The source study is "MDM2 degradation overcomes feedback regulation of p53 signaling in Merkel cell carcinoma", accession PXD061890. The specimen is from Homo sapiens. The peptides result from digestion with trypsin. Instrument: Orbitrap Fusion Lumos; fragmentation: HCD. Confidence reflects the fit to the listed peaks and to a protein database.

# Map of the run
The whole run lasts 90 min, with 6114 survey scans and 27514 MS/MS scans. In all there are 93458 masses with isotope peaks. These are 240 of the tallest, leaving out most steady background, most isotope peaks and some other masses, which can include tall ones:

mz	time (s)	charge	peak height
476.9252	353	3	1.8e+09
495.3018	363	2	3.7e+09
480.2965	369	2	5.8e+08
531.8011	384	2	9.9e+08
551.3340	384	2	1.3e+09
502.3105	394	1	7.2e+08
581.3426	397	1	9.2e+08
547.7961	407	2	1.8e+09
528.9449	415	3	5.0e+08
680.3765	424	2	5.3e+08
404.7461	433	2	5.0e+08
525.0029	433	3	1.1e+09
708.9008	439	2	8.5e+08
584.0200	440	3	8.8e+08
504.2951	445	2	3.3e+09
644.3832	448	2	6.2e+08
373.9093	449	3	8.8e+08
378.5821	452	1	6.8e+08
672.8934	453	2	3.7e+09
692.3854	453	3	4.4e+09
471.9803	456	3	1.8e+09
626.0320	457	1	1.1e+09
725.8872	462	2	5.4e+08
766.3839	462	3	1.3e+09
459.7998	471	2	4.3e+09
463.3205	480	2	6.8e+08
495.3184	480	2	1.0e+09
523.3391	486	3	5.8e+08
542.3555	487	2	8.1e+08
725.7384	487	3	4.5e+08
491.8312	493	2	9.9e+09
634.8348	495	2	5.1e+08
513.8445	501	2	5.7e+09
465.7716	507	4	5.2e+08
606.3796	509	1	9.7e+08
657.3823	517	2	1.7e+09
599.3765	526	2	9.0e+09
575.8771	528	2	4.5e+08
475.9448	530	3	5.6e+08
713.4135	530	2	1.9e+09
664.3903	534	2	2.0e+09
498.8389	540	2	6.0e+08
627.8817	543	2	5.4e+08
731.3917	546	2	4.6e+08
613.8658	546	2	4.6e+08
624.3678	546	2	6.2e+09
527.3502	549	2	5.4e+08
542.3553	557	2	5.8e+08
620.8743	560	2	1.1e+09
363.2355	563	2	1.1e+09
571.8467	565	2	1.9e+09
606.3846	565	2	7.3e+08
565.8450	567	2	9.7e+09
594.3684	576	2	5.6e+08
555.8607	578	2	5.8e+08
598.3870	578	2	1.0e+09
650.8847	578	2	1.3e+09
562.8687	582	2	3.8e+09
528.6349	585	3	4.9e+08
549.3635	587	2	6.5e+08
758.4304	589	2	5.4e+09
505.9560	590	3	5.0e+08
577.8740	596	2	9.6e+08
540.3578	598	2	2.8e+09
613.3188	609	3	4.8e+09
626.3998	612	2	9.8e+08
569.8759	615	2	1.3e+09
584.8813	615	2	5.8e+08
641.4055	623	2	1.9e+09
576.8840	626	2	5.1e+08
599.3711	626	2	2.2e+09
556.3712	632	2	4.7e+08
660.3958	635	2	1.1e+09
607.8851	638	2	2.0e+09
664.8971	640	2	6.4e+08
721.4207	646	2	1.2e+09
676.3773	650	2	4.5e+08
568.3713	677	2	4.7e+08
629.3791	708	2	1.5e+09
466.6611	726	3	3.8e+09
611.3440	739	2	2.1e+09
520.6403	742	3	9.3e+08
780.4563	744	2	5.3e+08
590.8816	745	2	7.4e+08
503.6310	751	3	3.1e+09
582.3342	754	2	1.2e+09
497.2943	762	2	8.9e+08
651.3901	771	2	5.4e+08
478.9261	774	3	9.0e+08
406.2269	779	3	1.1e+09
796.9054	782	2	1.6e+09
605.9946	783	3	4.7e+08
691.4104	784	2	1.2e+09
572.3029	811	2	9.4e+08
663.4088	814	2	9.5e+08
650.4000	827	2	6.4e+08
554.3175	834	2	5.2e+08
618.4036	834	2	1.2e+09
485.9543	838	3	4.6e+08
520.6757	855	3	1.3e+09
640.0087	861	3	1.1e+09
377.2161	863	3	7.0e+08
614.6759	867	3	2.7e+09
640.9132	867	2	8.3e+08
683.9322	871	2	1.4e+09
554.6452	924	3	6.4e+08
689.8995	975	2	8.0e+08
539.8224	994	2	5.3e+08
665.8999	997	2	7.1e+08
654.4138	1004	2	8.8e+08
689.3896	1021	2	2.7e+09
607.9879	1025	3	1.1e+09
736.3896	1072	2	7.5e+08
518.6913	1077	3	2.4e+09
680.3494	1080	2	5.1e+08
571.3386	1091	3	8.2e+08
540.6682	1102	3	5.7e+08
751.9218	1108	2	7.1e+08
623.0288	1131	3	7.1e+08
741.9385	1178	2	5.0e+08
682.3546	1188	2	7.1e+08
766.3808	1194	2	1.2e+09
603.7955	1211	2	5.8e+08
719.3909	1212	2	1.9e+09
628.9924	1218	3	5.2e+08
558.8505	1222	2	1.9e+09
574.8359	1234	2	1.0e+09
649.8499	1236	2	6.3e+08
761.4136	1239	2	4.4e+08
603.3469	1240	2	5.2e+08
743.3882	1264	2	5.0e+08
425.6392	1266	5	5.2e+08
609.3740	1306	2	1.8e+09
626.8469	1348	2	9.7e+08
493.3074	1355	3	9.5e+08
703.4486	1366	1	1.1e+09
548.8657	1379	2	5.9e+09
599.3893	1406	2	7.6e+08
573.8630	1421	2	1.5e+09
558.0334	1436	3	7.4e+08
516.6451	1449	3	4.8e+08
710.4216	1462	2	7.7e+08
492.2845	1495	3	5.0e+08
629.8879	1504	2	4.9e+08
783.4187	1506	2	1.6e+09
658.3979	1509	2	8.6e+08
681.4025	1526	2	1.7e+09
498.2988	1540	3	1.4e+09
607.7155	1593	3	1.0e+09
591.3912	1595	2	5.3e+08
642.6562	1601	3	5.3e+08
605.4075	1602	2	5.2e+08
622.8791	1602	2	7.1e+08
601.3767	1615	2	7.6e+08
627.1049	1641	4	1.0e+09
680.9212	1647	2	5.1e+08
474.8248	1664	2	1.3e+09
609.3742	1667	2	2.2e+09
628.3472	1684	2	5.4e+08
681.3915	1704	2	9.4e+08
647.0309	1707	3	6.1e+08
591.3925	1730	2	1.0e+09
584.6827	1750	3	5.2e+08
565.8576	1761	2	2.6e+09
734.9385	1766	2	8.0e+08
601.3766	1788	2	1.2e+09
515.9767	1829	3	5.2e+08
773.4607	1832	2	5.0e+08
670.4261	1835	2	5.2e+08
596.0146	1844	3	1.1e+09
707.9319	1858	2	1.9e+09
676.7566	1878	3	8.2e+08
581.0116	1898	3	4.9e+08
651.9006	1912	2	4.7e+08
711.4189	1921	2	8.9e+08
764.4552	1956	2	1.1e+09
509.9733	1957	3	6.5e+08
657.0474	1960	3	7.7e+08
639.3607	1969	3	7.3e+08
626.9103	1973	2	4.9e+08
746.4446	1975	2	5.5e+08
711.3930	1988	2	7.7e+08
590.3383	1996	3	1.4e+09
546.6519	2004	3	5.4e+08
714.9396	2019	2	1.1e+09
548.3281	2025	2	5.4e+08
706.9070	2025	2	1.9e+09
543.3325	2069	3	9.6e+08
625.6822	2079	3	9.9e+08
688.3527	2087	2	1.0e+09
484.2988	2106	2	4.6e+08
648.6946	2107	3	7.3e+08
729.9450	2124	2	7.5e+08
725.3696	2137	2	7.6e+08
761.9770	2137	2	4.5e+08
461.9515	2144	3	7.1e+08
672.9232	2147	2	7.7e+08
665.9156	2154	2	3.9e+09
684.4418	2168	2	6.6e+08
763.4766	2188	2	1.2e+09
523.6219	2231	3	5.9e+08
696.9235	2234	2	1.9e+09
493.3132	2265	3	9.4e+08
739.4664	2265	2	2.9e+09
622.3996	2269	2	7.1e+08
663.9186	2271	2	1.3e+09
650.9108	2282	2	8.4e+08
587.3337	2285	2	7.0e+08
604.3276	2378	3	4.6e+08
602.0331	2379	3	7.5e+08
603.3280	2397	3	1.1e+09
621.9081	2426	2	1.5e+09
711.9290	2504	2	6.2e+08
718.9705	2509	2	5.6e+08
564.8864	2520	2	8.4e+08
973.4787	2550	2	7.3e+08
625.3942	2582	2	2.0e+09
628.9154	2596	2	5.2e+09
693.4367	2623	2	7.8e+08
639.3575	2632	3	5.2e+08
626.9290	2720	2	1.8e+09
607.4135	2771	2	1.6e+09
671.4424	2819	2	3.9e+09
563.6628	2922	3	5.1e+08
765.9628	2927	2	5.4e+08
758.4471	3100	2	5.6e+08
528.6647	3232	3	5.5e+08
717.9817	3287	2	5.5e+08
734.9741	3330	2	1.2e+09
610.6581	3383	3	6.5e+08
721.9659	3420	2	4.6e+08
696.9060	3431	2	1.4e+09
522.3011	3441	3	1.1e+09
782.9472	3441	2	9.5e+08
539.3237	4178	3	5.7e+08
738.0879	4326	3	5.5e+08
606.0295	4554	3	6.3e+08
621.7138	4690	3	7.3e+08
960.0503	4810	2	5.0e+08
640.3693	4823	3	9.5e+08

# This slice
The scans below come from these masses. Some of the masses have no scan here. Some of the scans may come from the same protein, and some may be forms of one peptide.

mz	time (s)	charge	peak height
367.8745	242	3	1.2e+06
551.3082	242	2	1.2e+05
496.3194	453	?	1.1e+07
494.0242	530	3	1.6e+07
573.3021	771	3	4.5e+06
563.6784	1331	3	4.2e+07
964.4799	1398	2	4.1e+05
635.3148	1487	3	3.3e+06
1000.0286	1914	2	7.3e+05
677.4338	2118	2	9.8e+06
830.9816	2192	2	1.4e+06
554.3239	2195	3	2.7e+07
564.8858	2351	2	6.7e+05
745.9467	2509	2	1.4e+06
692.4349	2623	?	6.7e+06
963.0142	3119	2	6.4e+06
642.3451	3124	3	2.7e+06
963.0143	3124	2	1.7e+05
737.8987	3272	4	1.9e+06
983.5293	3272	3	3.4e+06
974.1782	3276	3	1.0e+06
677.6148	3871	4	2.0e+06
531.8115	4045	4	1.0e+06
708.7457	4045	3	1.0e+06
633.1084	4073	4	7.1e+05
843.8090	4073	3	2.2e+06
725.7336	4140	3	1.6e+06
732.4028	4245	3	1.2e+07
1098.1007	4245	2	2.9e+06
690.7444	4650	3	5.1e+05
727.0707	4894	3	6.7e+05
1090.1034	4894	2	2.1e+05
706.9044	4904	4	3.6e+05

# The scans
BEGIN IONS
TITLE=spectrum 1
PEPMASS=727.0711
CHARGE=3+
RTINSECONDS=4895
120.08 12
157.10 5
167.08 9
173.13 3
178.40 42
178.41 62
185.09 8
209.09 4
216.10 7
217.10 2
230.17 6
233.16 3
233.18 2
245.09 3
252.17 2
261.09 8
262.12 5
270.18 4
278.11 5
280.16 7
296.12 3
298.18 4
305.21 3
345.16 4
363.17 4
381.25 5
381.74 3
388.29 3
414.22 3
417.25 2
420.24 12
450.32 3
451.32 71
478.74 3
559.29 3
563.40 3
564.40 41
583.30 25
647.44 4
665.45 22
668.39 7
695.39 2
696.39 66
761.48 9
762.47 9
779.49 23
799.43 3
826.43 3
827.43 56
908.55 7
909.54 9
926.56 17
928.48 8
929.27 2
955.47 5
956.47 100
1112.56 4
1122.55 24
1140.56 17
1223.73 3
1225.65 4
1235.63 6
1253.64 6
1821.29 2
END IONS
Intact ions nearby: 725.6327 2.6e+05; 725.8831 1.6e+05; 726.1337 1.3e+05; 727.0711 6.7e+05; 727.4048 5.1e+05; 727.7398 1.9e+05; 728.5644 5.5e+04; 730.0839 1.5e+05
Possible identities: {"[TMTpro]-DYIMEPSIFNTLK[TMTpro]": 0.99}
Peaks accounted for:
- imm(F), 120.08
- internal PS-28, 157.10
- internal PS-18, 167.08
- internal PS, 185.09
- internal NT, 216.10
- internal ME, 261.09
- internal FN, 262.12
- internal PSI-18, 280.16
- internal PSI, 298.18
- tag ion, 305.21
- internal FNT-18, 345.16
- internal FNT, 363.17
- y4-18^2, 381.25
- y4-17^2, 381.74
- b1, 420.24
- y1, 451.32
- internal PSIFN, 559.29
- y2, 564.40
- b2, 583.30
- y3-18, 647.44
- y3, 665.45
- a3, 668.39
- b3, 696.39
- y4-18, 761.48
- y4-17, 762.47
- y4, 779.49
- a4, 799.43
- b4, 827.43
- y5-18, 908.55
- y5-17, 909.54
- y5, 926.56
- a5, 928.48
- b5, 956.47
- a7, 1112.56
- b7-18, 1122.55
- b7, 1140.56
- y8, 1223.73
- a8, 1225.65
- b8-18, 1235.63
- b8, 1253.64

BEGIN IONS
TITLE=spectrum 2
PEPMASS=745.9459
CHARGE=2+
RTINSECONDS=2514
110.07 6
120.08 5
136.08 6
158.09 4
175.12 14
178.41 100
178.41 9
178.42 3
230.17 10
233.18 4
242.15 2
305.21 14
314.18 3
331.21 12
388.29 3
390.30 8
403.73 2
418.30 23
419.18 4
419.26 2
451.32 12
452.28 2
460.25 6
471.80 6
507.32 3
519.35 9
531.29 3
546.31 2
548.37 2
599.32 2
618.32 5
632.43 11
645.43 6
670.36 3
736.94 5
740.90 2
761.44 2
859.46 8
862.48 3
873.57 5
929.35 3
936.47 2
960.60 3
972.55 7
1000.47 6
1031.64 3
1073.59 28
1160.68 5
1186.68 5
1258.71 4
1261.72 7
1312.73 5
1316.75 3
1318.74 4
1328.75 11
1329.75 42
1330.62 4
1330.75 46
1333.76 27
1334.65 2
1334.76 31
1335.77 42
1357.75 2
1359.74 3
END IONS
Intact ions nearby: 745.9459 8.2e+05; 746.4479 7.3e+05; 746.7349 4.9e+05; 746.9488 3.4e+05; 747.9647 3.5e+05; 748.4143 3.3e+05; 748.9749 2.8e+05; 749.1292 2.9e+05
Possible identities: {"[TMTpro]-ITILQSAEVGR": 0.99}
Peaks accounted for:
- y1-17, 158.09
- y1, 175.12
- tag ion, 305.21
- y3-17, 314.18
- y3, 331.21
- a1, 390.30
- b1, 418.30
- y4, 460.25
- b2, 519.35
- y5, 531.29
- y6, 618.32
- b3, 632.43
- p-18^2, 736.94
- y8, 859.46
- b5, 873.57
- b6, 960.60
- y9, 972.55
- b7, 1031.64
- y10, 1073.59
- b8, 1160.68

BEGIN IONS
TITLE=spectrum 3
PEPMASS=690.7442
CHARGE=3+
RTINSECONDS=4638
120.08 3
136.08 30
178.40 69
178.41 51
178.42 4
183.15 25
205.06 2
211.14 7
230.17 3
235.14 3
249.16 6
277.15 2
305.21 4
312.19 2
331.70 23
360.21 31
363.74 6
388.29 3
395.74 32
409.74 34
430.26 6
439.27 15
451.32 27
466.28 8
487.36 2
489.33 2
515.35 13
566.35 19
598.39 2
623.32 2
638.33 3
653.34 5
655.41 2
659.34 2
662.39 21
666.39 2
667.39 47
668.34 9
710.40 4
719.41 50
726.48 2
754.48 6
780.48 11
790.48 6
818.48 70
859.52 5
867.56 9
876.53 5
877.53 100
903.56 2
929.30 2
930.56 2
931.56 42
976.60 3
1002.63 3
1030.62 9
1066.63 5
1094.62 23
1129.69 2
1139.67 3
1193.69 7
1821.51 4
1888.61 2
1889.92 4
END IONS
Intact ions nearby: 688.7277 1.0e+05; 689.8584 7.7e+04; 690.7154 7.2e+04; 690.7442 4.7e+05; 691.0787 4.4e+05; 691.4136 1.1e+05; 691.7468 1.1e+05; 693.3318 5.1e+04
Possible identities: {"[TMTpro]-PLM[Oxidation]GVIYVPLTDK[TMTpro]": 0.99}
Peaks accounted for:
- imm(Y), 136.08
- internal PL-28, 183.15
- internal M[Oxidation]G, 205.06
- internal PL, 211.14
- internal IY-28, 249.16
- internal IY, 277.15
- tag ion, 305.21
- internal PLT, 312.19
- y5-18^2, 430.26
- y5^2, 439.27
- y1, 451.32
- a2, 487.36
- b2, 515.35
- y2, 566.35
- b3-64, 598.39
- b4-64, 655.41
- b3, 662.39
- y3, 667.39
- b4, 719.41
- b5-64, 754.48
- y4, 780.48
- a5, 790.48
- b5, 818.48
- y5-18, 859.52
- b6-64, 867.56
- y5, 877.53
- a6, 903.56
- b6, 931.56
- y6, 976.60
- b7-64, 1030.62
- a7, 1066.63
- b7, 1094.62
- b8-64, 1129.69
- y7, 1139.67
- b8, 1193.69

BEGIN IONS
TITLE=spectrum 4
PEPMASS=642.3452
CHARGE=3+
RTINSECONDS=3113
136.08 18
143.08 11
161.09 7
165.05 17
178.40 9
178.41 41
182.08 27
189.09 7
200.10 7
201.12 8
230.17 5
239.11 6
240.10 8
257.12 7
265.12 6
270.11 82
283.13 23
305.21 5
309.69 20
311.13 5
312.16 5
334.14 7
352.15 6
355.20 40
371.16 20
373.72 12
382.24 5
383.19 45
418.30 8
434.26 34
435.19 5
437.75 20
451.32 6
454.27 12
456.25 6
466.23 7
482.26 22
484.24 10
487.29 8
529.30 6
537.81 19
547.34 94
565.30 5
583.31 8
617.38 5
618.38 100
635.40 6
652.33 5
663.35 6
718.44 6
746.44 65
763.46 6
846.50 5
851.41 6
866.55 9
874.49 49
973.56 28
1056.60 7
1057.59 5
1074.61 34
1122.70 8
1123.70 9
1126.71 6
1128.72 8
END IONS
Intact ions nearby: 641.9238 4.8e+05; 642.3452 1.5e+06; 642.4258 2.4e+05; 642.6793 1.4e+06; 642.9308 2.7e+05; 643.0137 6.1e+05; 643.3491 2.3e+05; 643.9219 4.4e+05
Possible identities: {"[TMTpro]-ELAQQVTPGDIVSTY": 0.99}
Peaks accounted for:
- imm(Y), 136.08
- internal ST-28, 161.09
- y1, 182.08
- internal ST, 189.09
- internal AQ, 200.10
- internal VT, 201.12
- internal QQ, 257.12
- y2-18, 265.12
- internal PGD, 270.11
- y2, 283.13
- tag ion, 305.21
- y3-18, 352.15
- internal VTPG, 355.20
- internal TPGD, 371.16
- internal PGDI, 383.19
- b1, 434.26
- internal PGDIV, 482.26
- b2, 547.34
- b3, 618.38
- a4, 718.44
- b4, 746.44
- a5, 846.50
- y8, 851.41
- b5, 874.49
- b6, 973.56
- b7-18, 1056.60
- b7-17, 1057.59
- b7, 1074.61

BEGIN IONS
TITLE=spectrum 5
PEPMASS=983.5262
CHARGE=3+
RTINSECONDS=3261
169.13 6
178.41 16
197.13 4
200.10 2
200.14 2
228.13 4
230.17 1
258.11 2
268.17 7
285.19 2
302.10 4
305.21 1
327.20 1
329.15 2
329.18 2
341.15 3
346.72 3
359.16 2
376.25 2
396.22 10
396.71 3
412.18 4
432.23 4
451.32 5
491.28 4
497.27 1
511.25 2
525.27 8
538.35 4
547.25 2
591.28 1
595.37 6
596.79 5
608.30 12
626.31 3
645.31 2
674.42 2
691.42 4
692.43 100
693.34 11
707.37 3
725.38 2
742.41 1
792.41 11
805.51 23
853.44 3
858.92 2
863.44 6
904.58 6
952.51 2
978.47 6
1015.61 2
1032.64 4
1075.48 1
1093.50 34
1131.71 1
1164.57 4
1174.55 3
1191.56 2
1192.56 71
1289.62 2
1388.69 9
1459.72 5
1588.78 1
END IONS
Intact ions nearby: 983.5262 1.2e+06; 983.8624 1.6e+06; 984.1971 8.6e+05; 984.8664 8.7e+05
Possible identities: {"[TMTpro]-ADSDVADDVPVAQETVQVIPGSK[TMTpro]": 0.99}
Peaks accounted for:
- internal VP-28, 169.13
- internal VP, 197.13
- internal AQ, 200.10
- internal VQ-28, 200.14
- internal VQ, 228.13
- internal QE, 258.11
- internal PVA, 268.17
- internal ADD, 302.10
- tag ion, 305.21
- internal VQV, 327.20
- internal AQE, 329.15
- internal TVQ, 329.18
- internal QET-18, 341.15
- y4^2, 346.72
- internal QET, 359.16
- b1, 376.25
- internal PVAQ, 396.22
- y1, 451.32
- b2, 491.28
- internal PVAQE, 525.27
- y2, 538.35
- y3, 595.37
- internal PVAQET, 626.31
- y4-18, 674.42
- y4, 692.43
- b4, 693.34
- b5, 792.41
- y5, 805.51
- b6, 863.44
- y6, 904.58
- b7, 978.47
- y7-17, 1015.61
- y7, 1032.64
- b8-18, 1075.48
- b8, 1093.50
- y8, 1131.71
- a9, 1164.57
- b9-18, 1174.55
- b9, 1192.56
- b10, 1289.62
- b11, 1388.69
- b12, 1459.72

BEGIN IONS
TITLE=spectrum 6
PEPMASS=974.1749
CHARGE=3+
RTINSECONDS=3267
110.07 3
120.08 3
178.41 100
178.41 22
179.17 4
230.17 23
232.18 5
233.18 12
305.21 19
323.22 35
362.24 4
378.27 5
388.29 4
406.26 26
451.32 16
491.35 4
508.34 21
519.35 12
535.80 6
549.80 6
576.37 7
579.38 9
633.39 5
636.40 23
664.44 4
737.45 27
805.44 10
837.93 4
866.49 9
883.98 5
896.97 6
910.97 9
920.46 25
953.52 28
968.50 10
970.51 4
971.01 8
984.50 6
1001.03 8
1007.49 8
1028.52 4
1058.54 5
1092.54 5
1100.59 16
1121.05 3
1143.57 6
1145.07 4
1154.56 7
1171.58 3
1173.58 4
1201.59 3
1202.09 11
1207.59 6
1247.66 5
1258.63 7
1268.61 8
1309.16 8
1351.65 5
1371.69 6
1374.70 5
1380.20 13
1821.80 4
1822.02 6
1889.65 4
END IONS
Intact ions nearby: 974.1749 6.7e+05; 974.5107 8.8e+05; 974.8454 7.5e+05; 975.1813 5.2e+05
Possible identities: no confident match

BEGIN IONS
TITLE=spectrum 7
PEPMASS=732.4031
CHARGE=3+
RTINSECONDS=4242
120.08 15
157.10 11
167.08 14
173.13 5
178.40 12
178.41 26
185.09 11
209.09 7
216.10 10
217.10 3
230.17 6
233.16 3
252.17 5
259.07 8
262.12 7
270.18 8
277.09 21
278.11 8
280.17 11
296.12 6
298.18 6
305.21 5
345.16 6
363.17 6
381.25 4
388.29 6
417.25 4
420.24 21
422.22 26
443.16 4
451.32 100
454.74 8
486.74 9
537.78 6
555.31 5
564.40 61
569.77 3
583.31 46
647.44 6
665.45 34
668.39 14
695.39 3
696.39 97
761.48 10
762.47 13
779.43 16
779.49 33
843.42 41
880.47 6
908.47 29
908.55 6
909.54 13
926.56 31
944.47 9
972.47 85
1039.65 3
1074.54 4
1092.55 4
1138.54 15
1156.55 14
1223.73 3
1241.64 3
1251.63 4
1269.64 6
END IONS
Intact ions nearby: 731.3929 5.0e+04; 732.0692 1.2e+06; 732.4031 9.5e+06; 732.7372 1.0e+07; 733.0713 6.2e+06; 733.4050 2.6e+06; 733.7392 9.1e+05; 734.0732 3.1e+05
Compared with scan 1, the neutral mass is about 16.00 Da heavier. Shared peaks include that scan's b2, b3, y1, y2, y3, y4, y5 and y8. Shifted by that mass: scan 1's b4 to 843.42, b5 to 972.47, b7 to 1156.55, b8 to 1269.64.
Possible identities: {"[TMTpro]-DYIM[Oxidation]EPSIFNTLK[TMTpro]": 0.99}
Peaks accounted for:
- imm(F), 120.08
- internal PS-28, 157.10
- internal PS-18, 167.08
- internal PS, 185.09
- internal NT, 216.10
- internal M[Oxidation]E-18, 259.07
- internal FN, 262.12
- internal M[Oxidation]E, 277.09
- internal PSI-18, 280.17
- internal PSI, 298.18
- tag ion, 305.21
- internal FNT-18, 345.16
- internal FNT, 363.17
- y4-18^2, 381.25
- b1, 420.24
- y1, 451.32
- a2, 555.31
- y2, 564.40
- b2, 583.31
- y3-18, 647.44
- y3, 665.45
- a3, 668.39
- b3, 696.39
- y4-18, 761.48
- y4-17, 762.47
- b4-64, 779.43
- y4, 779.49
- b4, 843.42
- b5-64, 908.47
- y5-18, 908.55
- y5-17, 909.54
- y5, 926.56
- a5, 944.47
- b5, 972.47
- y6, 1039.65
- b7-64, 1092.55
- b7-18, 1138.54
- b7, 1156.55
- y8, 1223.73
- a8, 1241.64
- b8-18, 1251.63
- b8, 1269.64

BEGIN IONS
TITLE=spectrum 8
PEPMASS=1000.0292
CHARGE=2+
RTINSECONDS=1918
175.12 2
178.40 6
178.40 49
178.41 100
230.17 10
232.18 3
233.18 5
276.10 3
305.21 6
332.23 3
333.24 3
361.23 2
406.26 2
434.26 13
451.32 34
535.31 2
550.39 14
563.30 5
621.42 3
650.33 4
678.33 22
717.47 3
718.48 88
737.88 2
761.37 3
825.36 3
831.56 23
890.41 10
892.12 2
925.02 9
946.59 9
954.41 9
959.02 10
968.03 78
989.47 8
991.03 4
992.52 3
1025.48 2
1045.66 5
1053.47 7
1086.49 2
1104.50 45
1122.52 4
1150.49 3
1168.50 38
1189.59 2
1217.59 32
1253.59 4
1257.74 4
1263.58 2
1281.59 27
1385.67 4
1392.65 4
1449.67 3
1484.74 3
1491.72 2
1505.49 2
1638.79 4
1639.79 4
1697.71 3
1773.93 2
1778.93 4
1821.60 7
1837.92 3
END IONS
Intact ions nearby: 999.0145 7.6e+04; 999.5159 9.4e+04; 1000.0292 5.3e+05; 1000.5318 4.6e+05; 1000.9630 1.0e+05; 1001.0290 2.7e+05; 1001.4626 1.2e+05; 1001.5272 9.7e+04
Possible identities: {"[TMTpro]-EEDM[Oxidation]EVDIPAVK[TMTpro]": 0.99}
Peaks accounted for:
- tag ion, 305.21
- a1, 406.26
- b1, 434.26
- y1, 451.32
- a2, 535.31
- y2, 550.39
- b2, 563.30
- y3, 621.42
- a3, 650.33
- b3, 678.33
- y4, 718.48
- b4-64, 761.37
- b4, 825.36
- y5, 831.56
- b5-64, 890.41
- y6, 946.59
- b5, 954.41
- p-64^2, 968.03
- b6-64, 989.47
- p-18^2, 991.03
- a6, 1025.48
- y7, 1045.66
- b6, 1053.47
- b7-64, 1104.50
- b7-18, 1150.49
- b7, 1168.50
- b8-64, 1217.59
- a8, 1253.59
- y9-64, 1257.74
- b8-18, 1263.58
- b8, 1281.59
- b10-64, 1385.67
- b10, 1449.67
- b11-64, 1484.74

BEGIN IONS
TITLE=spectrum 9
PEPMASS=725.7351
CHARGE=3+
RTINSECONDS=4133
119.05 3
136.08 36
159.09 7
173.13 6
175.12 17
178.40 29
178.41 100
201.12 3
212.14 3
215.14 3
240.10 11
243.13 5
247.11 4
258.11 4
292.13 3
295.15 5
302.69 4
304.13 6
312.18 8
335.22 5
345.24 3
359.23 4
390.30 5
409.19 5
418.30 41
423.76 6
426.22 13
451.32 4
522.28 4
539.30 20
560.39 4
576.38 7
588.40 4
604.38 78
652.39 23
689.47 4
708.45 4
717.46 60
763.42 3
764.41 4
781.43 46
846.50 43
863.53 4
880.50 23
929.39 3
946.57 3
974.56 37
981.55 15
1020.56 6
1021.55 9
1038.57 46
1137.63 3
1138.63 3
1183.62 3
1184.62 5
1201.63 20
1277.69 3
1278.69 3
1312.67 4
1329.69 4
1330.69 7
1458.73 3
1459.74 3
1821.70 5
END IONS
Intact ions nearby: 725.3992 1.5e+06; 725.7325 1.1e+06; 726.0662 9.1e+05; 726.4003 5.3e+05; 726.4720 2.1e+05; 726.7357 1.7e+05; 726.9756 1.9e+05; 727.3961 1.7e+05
Possible identities: {"[TMTpro]-LWIEQYGTVEILNHR": 0.99}
Peaks accounted for:
- imm(Y), 136.08
- imm(W), 159.09
- internal TV-28, 173.13
- y1, 175.12
- internal TV, 201.12
- internal IE-28, 215.14
- internal EQ-18, 240.10
- internal IE, 243.13
- internal EQ, 258.11
- internal QY, 292.13
- y2-17, 295.15
- y2, 312.18
- a1, 390.30
- y3-17, 409.19
- b1, 418.30
- y3, 426.22
- y4-17, 522.28
- y4, 539.30
- a2, 576.38
- b2, 604.38
- y5, 652.39
- a3, 689.47
- b3, 717.46
- y6-18, 763.42
- y6-17, 764.41
- y6, 781.43
- b4, 846.50
- y7, 880.50
- a5, 946.57
- b5, 974.56
- y8, 981.55
- y9-18, 1020.56
- y9, 1038.57
- b6, 1137.63
- b6 isotope, 1138.63
- y10-18, 1183.62
- y10, 1201.63
- b8-18, 1277.69
- b8-18 isotope, 1278.69
- y11-17, 1312.67
- y11, 1329.69
- y11 isotope, 1330.69
- y12, 1458.73
- y12 isotope, 1459.74

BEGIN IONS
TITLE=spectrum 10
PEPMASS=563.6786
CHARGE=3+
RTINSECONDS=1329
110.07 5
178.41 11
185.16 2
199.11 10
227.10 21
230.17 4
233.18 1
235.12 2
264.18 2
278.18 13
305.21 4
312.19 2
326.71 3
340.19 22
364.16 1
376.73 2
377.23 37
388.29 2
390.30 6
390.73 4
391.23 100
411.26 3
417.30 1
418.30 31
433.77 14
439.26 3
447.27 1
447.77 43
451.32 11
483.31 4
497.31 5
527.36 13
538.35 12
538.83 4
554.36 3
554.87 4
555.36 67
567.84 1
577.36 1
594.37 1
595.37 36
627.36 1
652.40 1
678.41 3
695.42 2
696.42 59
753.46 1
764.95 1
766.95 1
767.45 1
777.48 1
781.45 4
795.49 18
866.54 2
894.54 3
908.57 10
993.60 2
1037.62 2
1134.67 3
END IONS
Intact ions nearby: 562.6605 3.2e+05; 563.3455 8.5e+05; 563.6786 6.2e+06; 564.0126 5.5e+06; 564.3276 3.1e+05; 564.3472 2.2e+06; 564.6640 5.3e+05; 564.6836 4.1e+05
Possible identities: {"[TMTpro]-IHPELVTGSK[TMTpro]": 0.99}
Peaks accounted for:
- imm(H), 110.07
- internal PE-28, 199.11
- internal PE, 227.10
- internal HP, 235.12
- b2^2, 278.18
- tag ion, 305.21
- b3^2, 326.71
- internal PEL, 340.19
- internal HPE, 364.16
- a1, 390.30
- b4^2, 391.23
- b1, 418.30
- internal PELV, 439.26
- b5^2, 447.77
- y1, 451.32
- b6^2, 497.31
- a2, 527.36
- y2, 538.35
- b7-18^2, 538.83
- b2, 555.36
- y8^2, 567.84
- y3-18, 577.36
- y3, 595.37
- y9-18^2, 627.36
- y4-18, 678.41
- y4, 696.42
- a4, 753.46
- y5-18, 777.48
- b4, 781.45
- y5, 795.49
- a5, 866.54
- b5, 894.54
- y6, 908.57
- b6, 993.60
- y7, 1037.62
- y8, 1134.67

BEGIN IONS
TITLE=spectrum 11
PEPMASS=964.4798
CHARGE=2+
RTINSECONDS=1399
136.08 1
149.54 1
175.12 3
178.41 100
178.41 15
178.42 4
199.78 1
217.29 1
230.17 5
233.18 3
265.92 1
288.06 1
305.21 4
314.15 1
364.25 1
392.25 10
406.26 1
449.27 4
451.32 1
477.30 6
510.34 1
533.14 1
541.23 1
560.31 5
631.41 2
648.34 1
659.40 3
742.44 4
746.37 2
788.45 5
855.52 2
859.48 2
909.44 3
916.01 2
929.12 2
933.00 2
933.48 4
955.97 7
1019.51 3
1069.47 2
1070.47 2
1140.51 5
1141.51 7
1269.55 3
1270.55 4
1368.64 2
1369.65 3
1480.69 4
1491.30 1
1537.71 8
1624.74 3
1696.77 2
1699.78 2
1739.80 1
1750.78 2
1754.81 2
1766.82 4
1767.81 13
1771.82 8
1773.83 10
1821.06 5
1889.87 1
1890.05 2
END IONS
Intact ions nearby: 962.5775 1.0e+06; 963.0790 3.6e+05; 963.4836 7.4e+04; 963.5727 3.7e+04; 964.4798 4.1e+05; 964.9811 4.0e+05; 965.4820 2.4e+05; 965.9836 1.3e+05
Possible identities: {"[TMTpro]-SGPLEAC[Carbamidomethyl]YGELGQSR": 0.99}
Peaks accounted for:
- imm(Y), 136.08
- y1, 175.12
- tag ion, 305.21
- a1, 364.25
- b1, 392.25
- b2, 449.27
- y5, 560.31
- a4, 631.41
- b4, 659.40
- y7, 746.37
- b5, 788.45
- b6, 859.48
- y8, 909.44
- b7, 1019.51
- y9, 1069.47
- y9 isotope, 1070.47
- y10, 1140.51
- y11, 1269.55
- b10, 1368.64

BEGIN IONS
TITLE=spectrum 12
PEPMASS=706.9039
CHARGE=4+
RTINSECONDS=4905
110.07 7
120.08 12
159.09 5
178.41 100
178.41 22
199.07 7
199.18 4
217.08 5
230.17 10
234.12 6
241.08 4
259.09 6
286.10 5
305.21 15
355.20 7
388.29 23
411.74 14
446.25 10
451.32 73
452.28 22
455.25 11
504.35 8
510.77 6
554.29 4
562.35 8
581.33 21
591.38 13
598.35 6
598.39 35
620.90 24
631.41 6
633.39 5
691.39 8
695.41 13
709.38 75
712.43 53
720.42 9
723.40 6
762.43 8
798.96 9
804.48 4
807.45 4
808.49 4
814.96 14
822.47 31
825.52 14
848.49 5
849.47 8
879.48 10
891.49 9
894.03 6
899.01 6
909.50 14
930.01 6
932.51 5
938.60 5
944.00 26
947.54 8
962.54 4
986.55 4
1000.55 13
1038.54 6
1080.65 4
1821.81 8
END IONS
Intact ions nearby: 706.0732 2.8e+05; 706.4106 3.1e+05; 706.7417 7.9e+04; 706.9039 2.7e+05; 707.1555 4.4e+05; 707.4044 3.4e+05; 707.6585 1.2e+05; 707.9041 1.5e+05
Possible identities: {"[TMTpro]-FEQLSESAK[TMTpro]EELINFK[TMTpro]": 0.99}
Peaks accounted for:
- imm(F), 120.08
- internal SE-18, 199.07
- internal SE, 217.08
- internal EE-18, 241.08
- internal EE, 259.09
- tag ion, 305.21
- y1, 451.32
- b1, 452.28
- internal AK[TMTpro], 504.35
- internal K[TMTpro]E, 562.35
- b2, 581.33
- internal SAK[TMTpro], 591.38
- y2, 598.39
- internal AK[TMTpro]E, 633.39
- internal K[TMTpro]EE, 691.39
- y3-17, 695.41
- b3, 709.38
- y3, 712.43
- internal ESAK[TMTpro], 720.42
- internal AK[TMTpro]EE, 762.43
- internal K[TMTpro]EEL, 804.48
- y4-17, 808.49
- b9^2, 814.96
- b4, 822.47
- y4, 825.52
- b10^2, 879.48
- b5-18, 891.49
- y10^2, 894.03
- b5, 909.50
- y5, 938.60
- b11^2, 944.00
- b12^2, 1000.55
- b6, 1038.54

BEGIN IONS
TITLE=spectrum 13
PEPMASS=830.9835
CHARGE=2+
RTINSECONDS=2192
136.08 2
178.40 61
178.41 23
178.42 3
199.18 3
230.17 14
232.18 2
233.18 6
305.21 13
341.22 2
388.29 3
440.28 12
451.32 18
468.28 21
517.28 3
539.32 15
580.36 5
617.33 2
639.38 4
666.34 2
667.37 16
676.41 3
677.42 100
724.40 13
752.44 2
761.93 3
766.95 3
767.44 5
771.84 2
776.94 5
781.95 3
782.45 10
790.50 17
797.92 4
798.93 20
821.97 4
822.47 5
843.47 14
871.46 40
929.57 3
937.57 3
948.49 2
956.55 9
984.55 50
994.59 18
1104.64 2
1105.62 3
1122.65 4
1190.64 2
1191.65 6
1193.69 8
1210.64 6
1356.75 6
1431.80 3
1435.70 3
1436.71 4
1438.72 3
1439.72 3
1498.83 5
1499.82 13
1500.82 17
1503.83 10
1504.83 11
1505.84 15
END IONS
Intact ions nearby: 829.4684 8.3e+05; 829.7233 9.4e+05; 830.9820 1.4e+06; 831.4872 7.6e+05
Possible identities: {"[TMTpro]-YAQGFLPEK[TMTpro]": 0.99}
Peaks accounted for:
- imm(Y), 136.08
- tag ion, 305.21
- a1, 440.28
- y1, 451.32
- b1, 468.28
- b2, 539.32
- y2, 580.36
- a3, 639.38
- b3, 667.37
- y3, 677.42
- b4, 724.40
- y4, 790.50
- p-18^2, 821.97
- p-17^2, 822.47
- a5, 843.47
- b5, 871.46
- y5, 937.57
- a6, 956.55
- b6, 984.55
- y6, 994.59
- y7-18, 1104.64
- y7-17, 1105.62
- y7, 1122.65
- y8, 1193.69
- b8, 1210.64

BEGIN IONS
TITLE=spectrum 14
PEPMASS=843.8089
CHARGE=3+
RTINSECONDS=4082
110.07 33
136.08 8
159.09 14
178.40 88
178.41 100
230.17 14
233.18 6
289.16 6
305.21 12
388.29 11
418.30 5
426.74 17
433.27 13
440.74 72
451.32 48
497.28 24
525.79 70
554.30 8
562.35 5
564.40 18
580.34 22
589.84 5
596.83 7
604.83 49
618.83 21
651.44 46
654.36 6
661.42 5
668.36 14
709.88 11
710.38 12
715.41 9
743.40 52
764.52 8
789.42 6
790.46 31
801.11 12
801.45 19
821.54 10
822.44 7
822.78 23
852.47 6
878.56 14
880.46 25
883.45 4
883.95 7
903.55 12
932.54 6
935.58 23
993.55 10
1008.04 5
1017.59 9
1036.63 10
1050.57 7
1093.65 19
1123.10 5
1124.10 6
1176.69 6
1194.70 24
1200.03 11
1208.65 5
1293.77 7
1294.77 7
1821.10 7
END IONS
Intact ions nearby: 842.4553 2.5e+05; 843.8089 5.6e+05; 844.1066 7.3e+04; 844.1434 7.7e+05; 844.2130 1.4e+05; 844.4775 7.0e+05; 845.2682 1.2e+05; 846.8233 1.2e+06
Possible identities: {"[TMTpro]-QFYHLGWVTGTGGGISLK[TMTpro]": 0.99}
Peaks accounted for:
- imm(H), 110.07
- imm(Y), 136.08
- imm(W), 159.09
- tag ion, 305.21
- b1, 433.27
- b4^2, 440.74
- y1, 451.32
- b5^2, 497.28
- b6^2, 525.79
- y2, 564.40
- b2, 580.34
- b7^2, 618.83
- y3, 651.44
- b8^2, 668.36
- b9-18^2, 709.88
- b9-18^2 isotope, 710.38
- a3, 715.41
- b3, 743.40
- y4, 764.52
- y5, 821.54
- a4, 852.47
- y6, 878.56
- b4, 880.46
- b14^2, 883.45
- b14^2 isotope, 883.95
- y7, 935.58
- b5, 993.55
- y8, 1036.63
- b6, 1050.57
- y9, 1093.65
- y10-18, 1176.69
- y10, 1194.70
- y11, 1293.77
- y11 isotope, 1294.77

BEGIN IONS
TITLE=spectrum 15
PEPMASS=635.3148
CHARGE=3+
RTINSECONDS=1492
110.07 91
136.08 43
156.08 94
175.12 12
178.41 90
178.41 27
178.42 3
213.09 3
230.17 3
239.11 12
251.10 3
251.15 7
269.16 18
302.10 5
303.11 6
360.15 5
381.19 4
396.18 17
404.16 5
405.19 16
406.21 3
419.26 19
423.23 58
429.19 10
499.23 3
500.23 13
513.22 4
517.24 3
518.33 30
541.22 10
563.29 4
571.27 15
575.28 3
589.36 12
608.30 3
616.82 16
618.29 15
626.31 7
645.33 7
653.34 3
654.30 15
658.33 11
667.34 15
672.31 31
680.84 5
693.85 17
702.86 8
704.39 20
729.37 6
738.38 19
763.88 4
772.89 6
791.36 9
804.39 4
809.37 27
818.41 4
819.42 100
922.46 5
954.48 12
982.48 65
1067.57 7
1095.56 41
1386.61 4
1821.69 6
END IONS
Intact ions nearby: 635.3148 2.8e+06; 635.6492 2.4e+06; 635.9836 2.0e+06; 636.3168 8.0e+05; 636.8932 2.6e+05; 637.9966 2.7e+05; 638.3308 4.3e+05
Possible identities: {"[TMTpro]-NVADDYIHTAAC[Carbamidomethyl]LH": 0.99}
Peaks accounted for:
- imm(H), 110.07
- imm(Y), 136.08
- y1, 156.08
- internal HT, 239.11
- y2-18, 251.15
- y2, 269.16
- internal ADD, 302.10
- internal AAC[Carbamidomethyl], 303.11
- internal HTAA, 381.19
- y7-18^2, 396.18
- internal TAAC[Carbamidomethyl], 404.16
- y7^2, 405.19
- b1, 419.26
- internal IHTA, 423.23
- y3, 429.19
- y4, 500.23
- b2, 518.33
- y5, 571.27
- b3, 589.36
- b8-17^2, 608.30
- b8^2, 616.82
- y6-18, 654.30
- b9-18^2, 658.33
- b9^2, 667.34
- y6, 672.31
- b10-18^2, 693.85
- b10^2, 702.86
- b4, 704.39
- b11-18^2, 729.37
- b11^2, 738.38
- y7-18, 791.36
- y7, 809.37
- b5, 819.42
- y8, 922.46
- a6, 954.48
- b6, 982.48
- a7, 1067.57
- b7, 1095.56
- y12, 1386.61

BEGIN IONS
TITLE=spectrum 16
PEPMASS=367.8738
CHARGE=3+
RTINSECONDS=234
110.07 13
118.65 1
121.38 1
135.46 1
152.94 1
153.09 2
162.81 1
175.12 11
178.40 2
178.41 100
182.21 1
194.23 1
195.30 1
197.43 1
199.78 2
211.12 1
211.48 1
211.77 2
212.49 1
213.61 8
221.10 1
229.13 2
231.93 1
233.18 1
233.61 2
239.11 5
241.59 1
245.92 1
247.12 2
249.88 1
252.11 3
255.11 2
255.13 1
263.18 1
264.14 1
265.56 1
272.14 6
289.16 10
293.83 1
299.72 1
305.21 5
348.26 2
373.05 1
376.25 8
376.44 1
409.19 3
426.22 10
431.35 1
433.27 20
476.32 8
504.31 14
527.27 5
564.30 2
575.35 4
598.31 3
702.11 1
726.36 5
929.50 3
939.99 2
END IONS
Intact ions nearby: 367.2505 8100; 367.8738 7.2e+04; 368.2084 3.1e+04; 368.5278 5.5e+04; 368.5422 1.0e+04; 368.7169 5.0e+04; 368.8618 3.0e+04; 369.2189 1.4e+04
Possible identities: {"[TMTpro]-AGAATHNR": 0.99}
Peaks accounted for:
- imm(H), 110.07
- y1, 175.12
- internal TH-28, 211.12
- y3^2, 213.61
- internal TH-18, 221.10
- internal TH, 239.11
- internal HN, 252.11
- y4-18^2, 255.13
- y4^2, 264.14
- y2-17, 272.14
- y2, 289.16
- tag ion, 305.21
- a1, 348.26
- b1, 376.25
- y3-17, 409.19
- y3, 426.22
- b2, 433.27
- a3, 476.32
- b3, 504.31
- y4, 527.27
- b4, 575.35
- y5, 598.31
- y7, 726.36

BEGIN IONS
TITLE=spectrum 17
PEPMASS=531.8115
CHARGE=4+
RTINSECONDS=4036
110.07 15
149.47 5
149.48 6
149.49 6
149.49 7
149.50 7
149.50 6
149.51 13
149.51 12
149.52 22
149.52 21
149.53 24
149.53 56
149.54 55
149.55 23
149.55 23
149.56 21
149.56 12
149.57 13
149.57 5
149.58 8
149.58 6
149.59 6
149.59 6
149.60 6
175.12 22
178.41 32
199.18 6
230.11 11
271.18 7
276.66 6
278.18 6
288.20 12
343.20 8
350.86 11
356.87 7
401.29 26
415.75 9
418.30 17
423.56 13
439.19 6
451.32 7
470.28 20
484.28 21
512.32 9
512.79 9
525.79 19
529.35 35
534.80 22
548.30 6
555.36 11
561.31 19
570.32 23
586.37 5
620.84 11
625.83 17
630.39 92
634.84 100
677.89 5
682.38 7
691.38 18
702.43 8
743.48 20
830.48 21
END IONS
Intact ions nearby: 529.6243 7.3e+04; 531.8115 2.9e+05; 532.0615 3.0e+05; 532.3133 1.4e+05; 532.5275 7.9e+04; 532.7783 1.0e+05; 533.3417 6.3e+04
Possible identities: {"[TMTpro]-IHFQHTAELITQLIR": 0.99}
Peaks accounted for:
- imm(H), 110.07
- y1, 175.12
- internal TQ, 230.11
- y2-17, 271.18
- b2^2, 278.18
- y2, 288.20
- internal ITQ, 343.20
- b6^3, 356.87
- y3, 401.29
- b4^2, 415.75
- b1, 418.30
- b8^3, 423.56
- internal HTAE, 439.19
- b5^2, 484.28
- y4-17, 512.32
- b6-18^2, 525.79
- y4, 529.35
- b6^2, 534.80
- b2, 555.36
- b7-18^2, 561.31
- b7^2, 570.32
- b8-18^2, 625.83
- y5, 630.39
- b8^2, 634.84
- b9-18^2, 682.38
- b9^2, 691.38
- b3, 702.43
- y6, 743.48
- b4, 830.48

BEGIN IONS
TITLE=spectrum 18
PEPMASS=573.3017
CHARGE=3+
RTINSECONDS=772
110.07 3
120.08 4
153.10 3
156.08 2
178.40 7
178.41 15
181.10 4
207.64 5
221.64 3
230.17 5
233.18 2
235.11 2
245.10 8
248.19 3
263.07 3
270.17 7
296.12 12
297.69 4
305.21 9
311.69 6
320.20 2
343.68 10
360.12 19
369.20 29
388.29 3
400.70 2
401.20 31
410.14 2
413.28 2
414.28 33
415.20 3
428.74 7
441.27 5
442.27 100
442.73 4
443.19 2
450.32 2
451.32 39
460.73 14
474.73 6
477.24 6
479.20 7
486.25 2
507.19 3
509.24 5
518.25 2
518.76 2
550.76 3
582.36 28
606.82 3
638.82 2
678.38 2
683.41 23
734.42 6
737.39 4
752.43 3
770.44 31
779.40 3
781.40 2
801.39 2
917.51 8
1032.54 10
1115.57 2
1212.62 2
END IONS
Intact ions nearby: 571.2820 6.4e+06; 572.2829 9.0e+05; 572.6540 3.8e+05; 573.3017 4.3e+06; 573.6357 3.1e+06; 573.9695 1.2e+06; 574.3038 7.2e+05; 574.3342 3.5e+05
Possible identities: {"[TMTpro]-HPM[Oxidation]DFSTMK[TMTpro]": 0.99}
Peaks accounted for:
- imm(H), 110.07
- imm(F), 120.08
- b1^2, 221.64
- internal FS, 235.11
- internal PM[Oxidation], 245.10
- internal M[Oxidation]D, 263.07
- b2^2, 270.17
- tag ion, 305.21
- b3^2, 343.68
- internal PM[Oxidation]D, 360.12
- b4^2, 401.20
- internal M[Oxidation]DF, 410.14
- a1, 414.28
- b1, 442.27
- y1, 451.32
- b5^2, 474.73
- internal PM[Oxidation]DF, 507.19
- b6-18^2, 509.24
- b6^2, 518.25
- y2, 582.36
- y8-64^2, 606.82
- y8^2, 638.82
- y3, 683.41
- b4-64, 737.39
- y4-18, 752.43
- y4, 770.44
- b4, 801.39
- y5, 917.51
- y6, 1032.54
- y7-64, 1115.57
- y8-64, 1212.62

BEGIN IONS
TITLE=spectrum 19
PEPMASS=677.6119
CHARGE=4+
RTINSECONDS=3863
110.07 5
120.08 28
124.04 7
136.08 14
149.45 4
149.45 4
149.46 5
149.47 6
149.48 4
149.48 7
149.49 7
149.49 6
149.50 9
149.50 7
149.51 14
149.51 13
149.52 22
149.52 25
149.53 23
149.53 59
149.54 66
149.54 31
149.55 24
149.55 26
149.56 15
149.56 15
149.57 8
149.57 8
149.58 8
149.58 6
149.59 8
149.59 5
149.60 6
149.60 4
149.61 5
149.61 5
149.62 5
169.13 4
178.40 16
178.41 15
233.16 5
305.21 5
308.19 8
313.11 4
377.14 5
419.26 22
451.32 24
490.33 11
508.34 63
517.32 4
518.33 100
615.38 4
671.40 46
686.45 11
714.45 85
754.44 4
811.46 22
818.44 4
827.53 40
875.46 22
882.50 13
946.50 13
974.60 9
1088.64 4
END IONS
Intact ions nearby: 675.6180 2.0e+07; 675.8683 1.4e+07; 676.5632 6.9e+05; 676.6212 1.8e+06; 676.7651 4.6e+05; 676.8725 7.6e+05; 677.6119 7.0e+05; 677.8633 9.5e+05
Possible identities: {"[TMTpro]-NVPVLFNDTETNLAGM[Oxidation]YGK[TMTpro]": 0.99}
Peaks accounted for:
- imm(F), 120.08
- imm(Y), 136.08
- tag ion, 305.21
- internal FND, 377.14
- b1, 419.26
- y1, 451.32
- a2, 490.33
- y2, 508.34
- b2, 518.33
- b3, 615.38
- y3, 671.40
- a4, 686.45
- b4, 714.45
- y4-64, 754.44
- y5-64, 811.46
- y4, 818.44
- b5, 827.53
- y5, 875.46
- y6-64, 882.50
- y6, 946.50
- b6, 974.60
- b7, 1088.64

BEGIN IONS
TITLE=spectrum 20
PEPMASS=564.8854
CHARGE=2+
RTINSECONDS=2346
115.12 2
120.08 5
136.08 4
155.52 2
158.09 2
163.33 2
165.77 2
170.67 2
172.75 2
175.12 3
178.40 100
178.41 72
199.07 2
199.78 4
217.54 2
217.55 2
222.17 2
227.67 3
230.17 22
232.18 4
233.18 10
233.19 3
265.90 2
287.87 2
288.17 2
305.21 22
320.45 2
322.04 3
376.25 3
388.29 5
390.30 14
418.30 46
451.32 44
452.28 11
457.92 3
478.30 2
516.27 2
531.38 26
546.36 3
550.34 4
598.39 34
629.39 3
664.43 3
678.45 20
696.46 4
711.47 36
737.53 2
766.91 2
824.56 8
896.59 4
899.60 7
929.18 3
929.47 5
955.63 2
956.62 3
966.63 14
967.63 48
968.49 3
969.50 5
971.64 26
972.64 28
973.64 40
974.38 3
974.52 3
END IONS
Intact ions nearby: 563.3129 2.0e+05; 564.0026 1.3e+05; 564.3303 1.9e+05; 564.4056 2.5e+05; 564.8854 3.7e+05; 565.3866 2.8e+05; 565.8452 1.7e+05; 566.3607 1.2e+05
Possible identities: unknown

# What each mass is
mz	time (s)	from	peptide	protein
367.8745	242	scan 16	[TMTpro]-AGAATHNR	PHC2
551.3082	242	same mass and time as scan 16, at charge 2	[TMTpro]-AGAATHNR	PHC2
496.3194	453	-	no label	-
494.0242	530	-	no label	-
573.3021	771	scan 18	[TMTpro]-HPM[Oxidation]DFSTMK[TMTpro]	BRD7
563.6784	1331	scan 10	[TMTpro]-IHPELVTGSK[TMTpro]	TSC1
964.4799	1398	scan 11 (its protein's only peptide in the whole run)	[TMTpro]-SGPLEAC[Carbamidomethyl]YGELGQSR	MTMR10 (rests on one peptide)
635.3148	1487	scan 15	[TMTpro]-NVADDYIHTAAC[Carbamidomethyl]LH	SNX5
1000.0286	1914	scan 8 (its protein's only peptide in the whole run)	[TMTpro]-EEDM[Oxidation]EVDIPAVK[TMTpro]	POLR3D (rests on one peptide)
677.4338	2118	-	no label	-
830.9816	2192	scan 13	[TMTpro]-YAQGFLPEK[TMTpro]	PHC2
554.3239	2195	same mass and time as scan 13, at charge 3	[TMTpro]-YAQGFLPEK[TMTpro]	PHC2
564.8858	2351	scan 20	no label	-
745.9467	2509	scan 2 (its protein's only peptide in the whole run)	[TMTpro]-ITILQSAEVGR	ZBTB6 (rests on one peptide)
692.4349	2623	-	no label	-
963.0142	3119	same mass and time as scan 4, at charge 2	[TMTpro]-ELAQQVTPGDIVSTY	BRD7
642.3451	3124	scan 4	[TMTpro]-ELAQQVTPGDIVSTY	BRD7
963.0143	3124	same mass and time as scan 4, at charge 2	[TMTpro]-ELAQQVTPGDIVSTY	BRD7
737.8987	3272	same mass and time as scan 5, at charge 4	[TMTpro]-ADSDVADDVPVAQETVQVIPGSK[TMTpro]	OSBPL2
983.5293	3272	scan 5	[TMTpro]-ADSDVADDVPVAQETVQVIPGSK[TMTpro]	OSBPL2
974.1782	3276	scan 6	no label	-
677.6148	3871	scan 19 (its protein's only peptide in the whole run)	[TMTpro]-NVPVLFNDTETNLAGM[Oxidation]YGK[TMTpro]	GOLGA5 (rests on one peptide)
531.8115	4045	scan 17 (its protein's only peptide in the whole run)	[TMTpro]-IHFQHTAELITQLIR	DPP6 (rests on one peptide)
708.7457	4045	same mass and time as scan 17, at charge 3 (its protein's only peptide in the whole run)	[TMTpro]-IHFQHTAELITQLIR	DPP6 (rests on one peptide)
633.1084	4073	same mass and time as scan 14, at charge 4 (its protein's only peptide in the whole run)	[TMTpro]-QFYHLGWVTGTGGGISLK[TMTpro]	APIP (rests on one peptide)
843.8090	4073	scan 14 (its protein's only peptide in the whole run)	[TMTpro]-QFYHLGWVTGTGGGISLK[TMTpro]	APIP (rests on one peptide)
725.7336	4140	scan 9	[TMTpro]-LWIEQYGTVEILNHR	OSBPL2
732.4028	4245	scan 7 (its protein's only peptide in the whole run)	[TMTpro]-DYIM[Oxidation]EPSIFNTLK[TMTpro]	NELFCD (rests on one peptide)
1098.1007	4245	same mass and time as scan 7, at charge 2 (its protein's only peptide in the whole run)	[TMTpro]-DYIM[Oxidation]EPSIFNTLK[TMTpro]	NELFCD (rests on one peptide)
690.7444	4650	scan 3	[TMTpro]-PLM[Oxidation]GVIYVPLTDK[TMTpro]	PCMT1
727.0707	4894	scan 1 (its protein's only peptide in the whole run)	[TMTpro]-DYIMEPSIFNTLK[TMTpro]	NELFCD (rests on one peptide)
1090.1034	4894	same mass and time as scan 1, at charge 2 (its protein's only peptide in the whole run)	[TMTpro]-DYIMEPSIFNTLK[TMTpro]	NELFCD (rests on one peptide)
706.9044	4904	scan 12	[TMTpro]-FEQLSESAK[TMTpro]EELINFK[TMTpro]	SNX5

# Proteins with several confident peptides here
- Scans 4 and 18: 2 peptides of Bromodomain-containing protein 7 (BRD7, Q9NPI1). These scans cover residues 174-182 and 595-609 of its 651 residues.
- Scans 5 and 9: 2 peptides of Oxysterol-binding protein-related protein 2 (OSBPL2, Q9H1P3). These scans cover residues 247-261 and 339-361 of its 480 residues.
- Scans 12 and 15: 2 peptides of Sorting nexin-5 (SNX5, Q9Y5X3). These scans cover residues 239-252 and 350-365 of its 404 residues.
- Scans 13 and 16: 2 peptides of Polyhomeotic-like protein 2 (PHC2, Q8IXK0). These scans cover residues 601-609 and 690-697 of its 858 residues.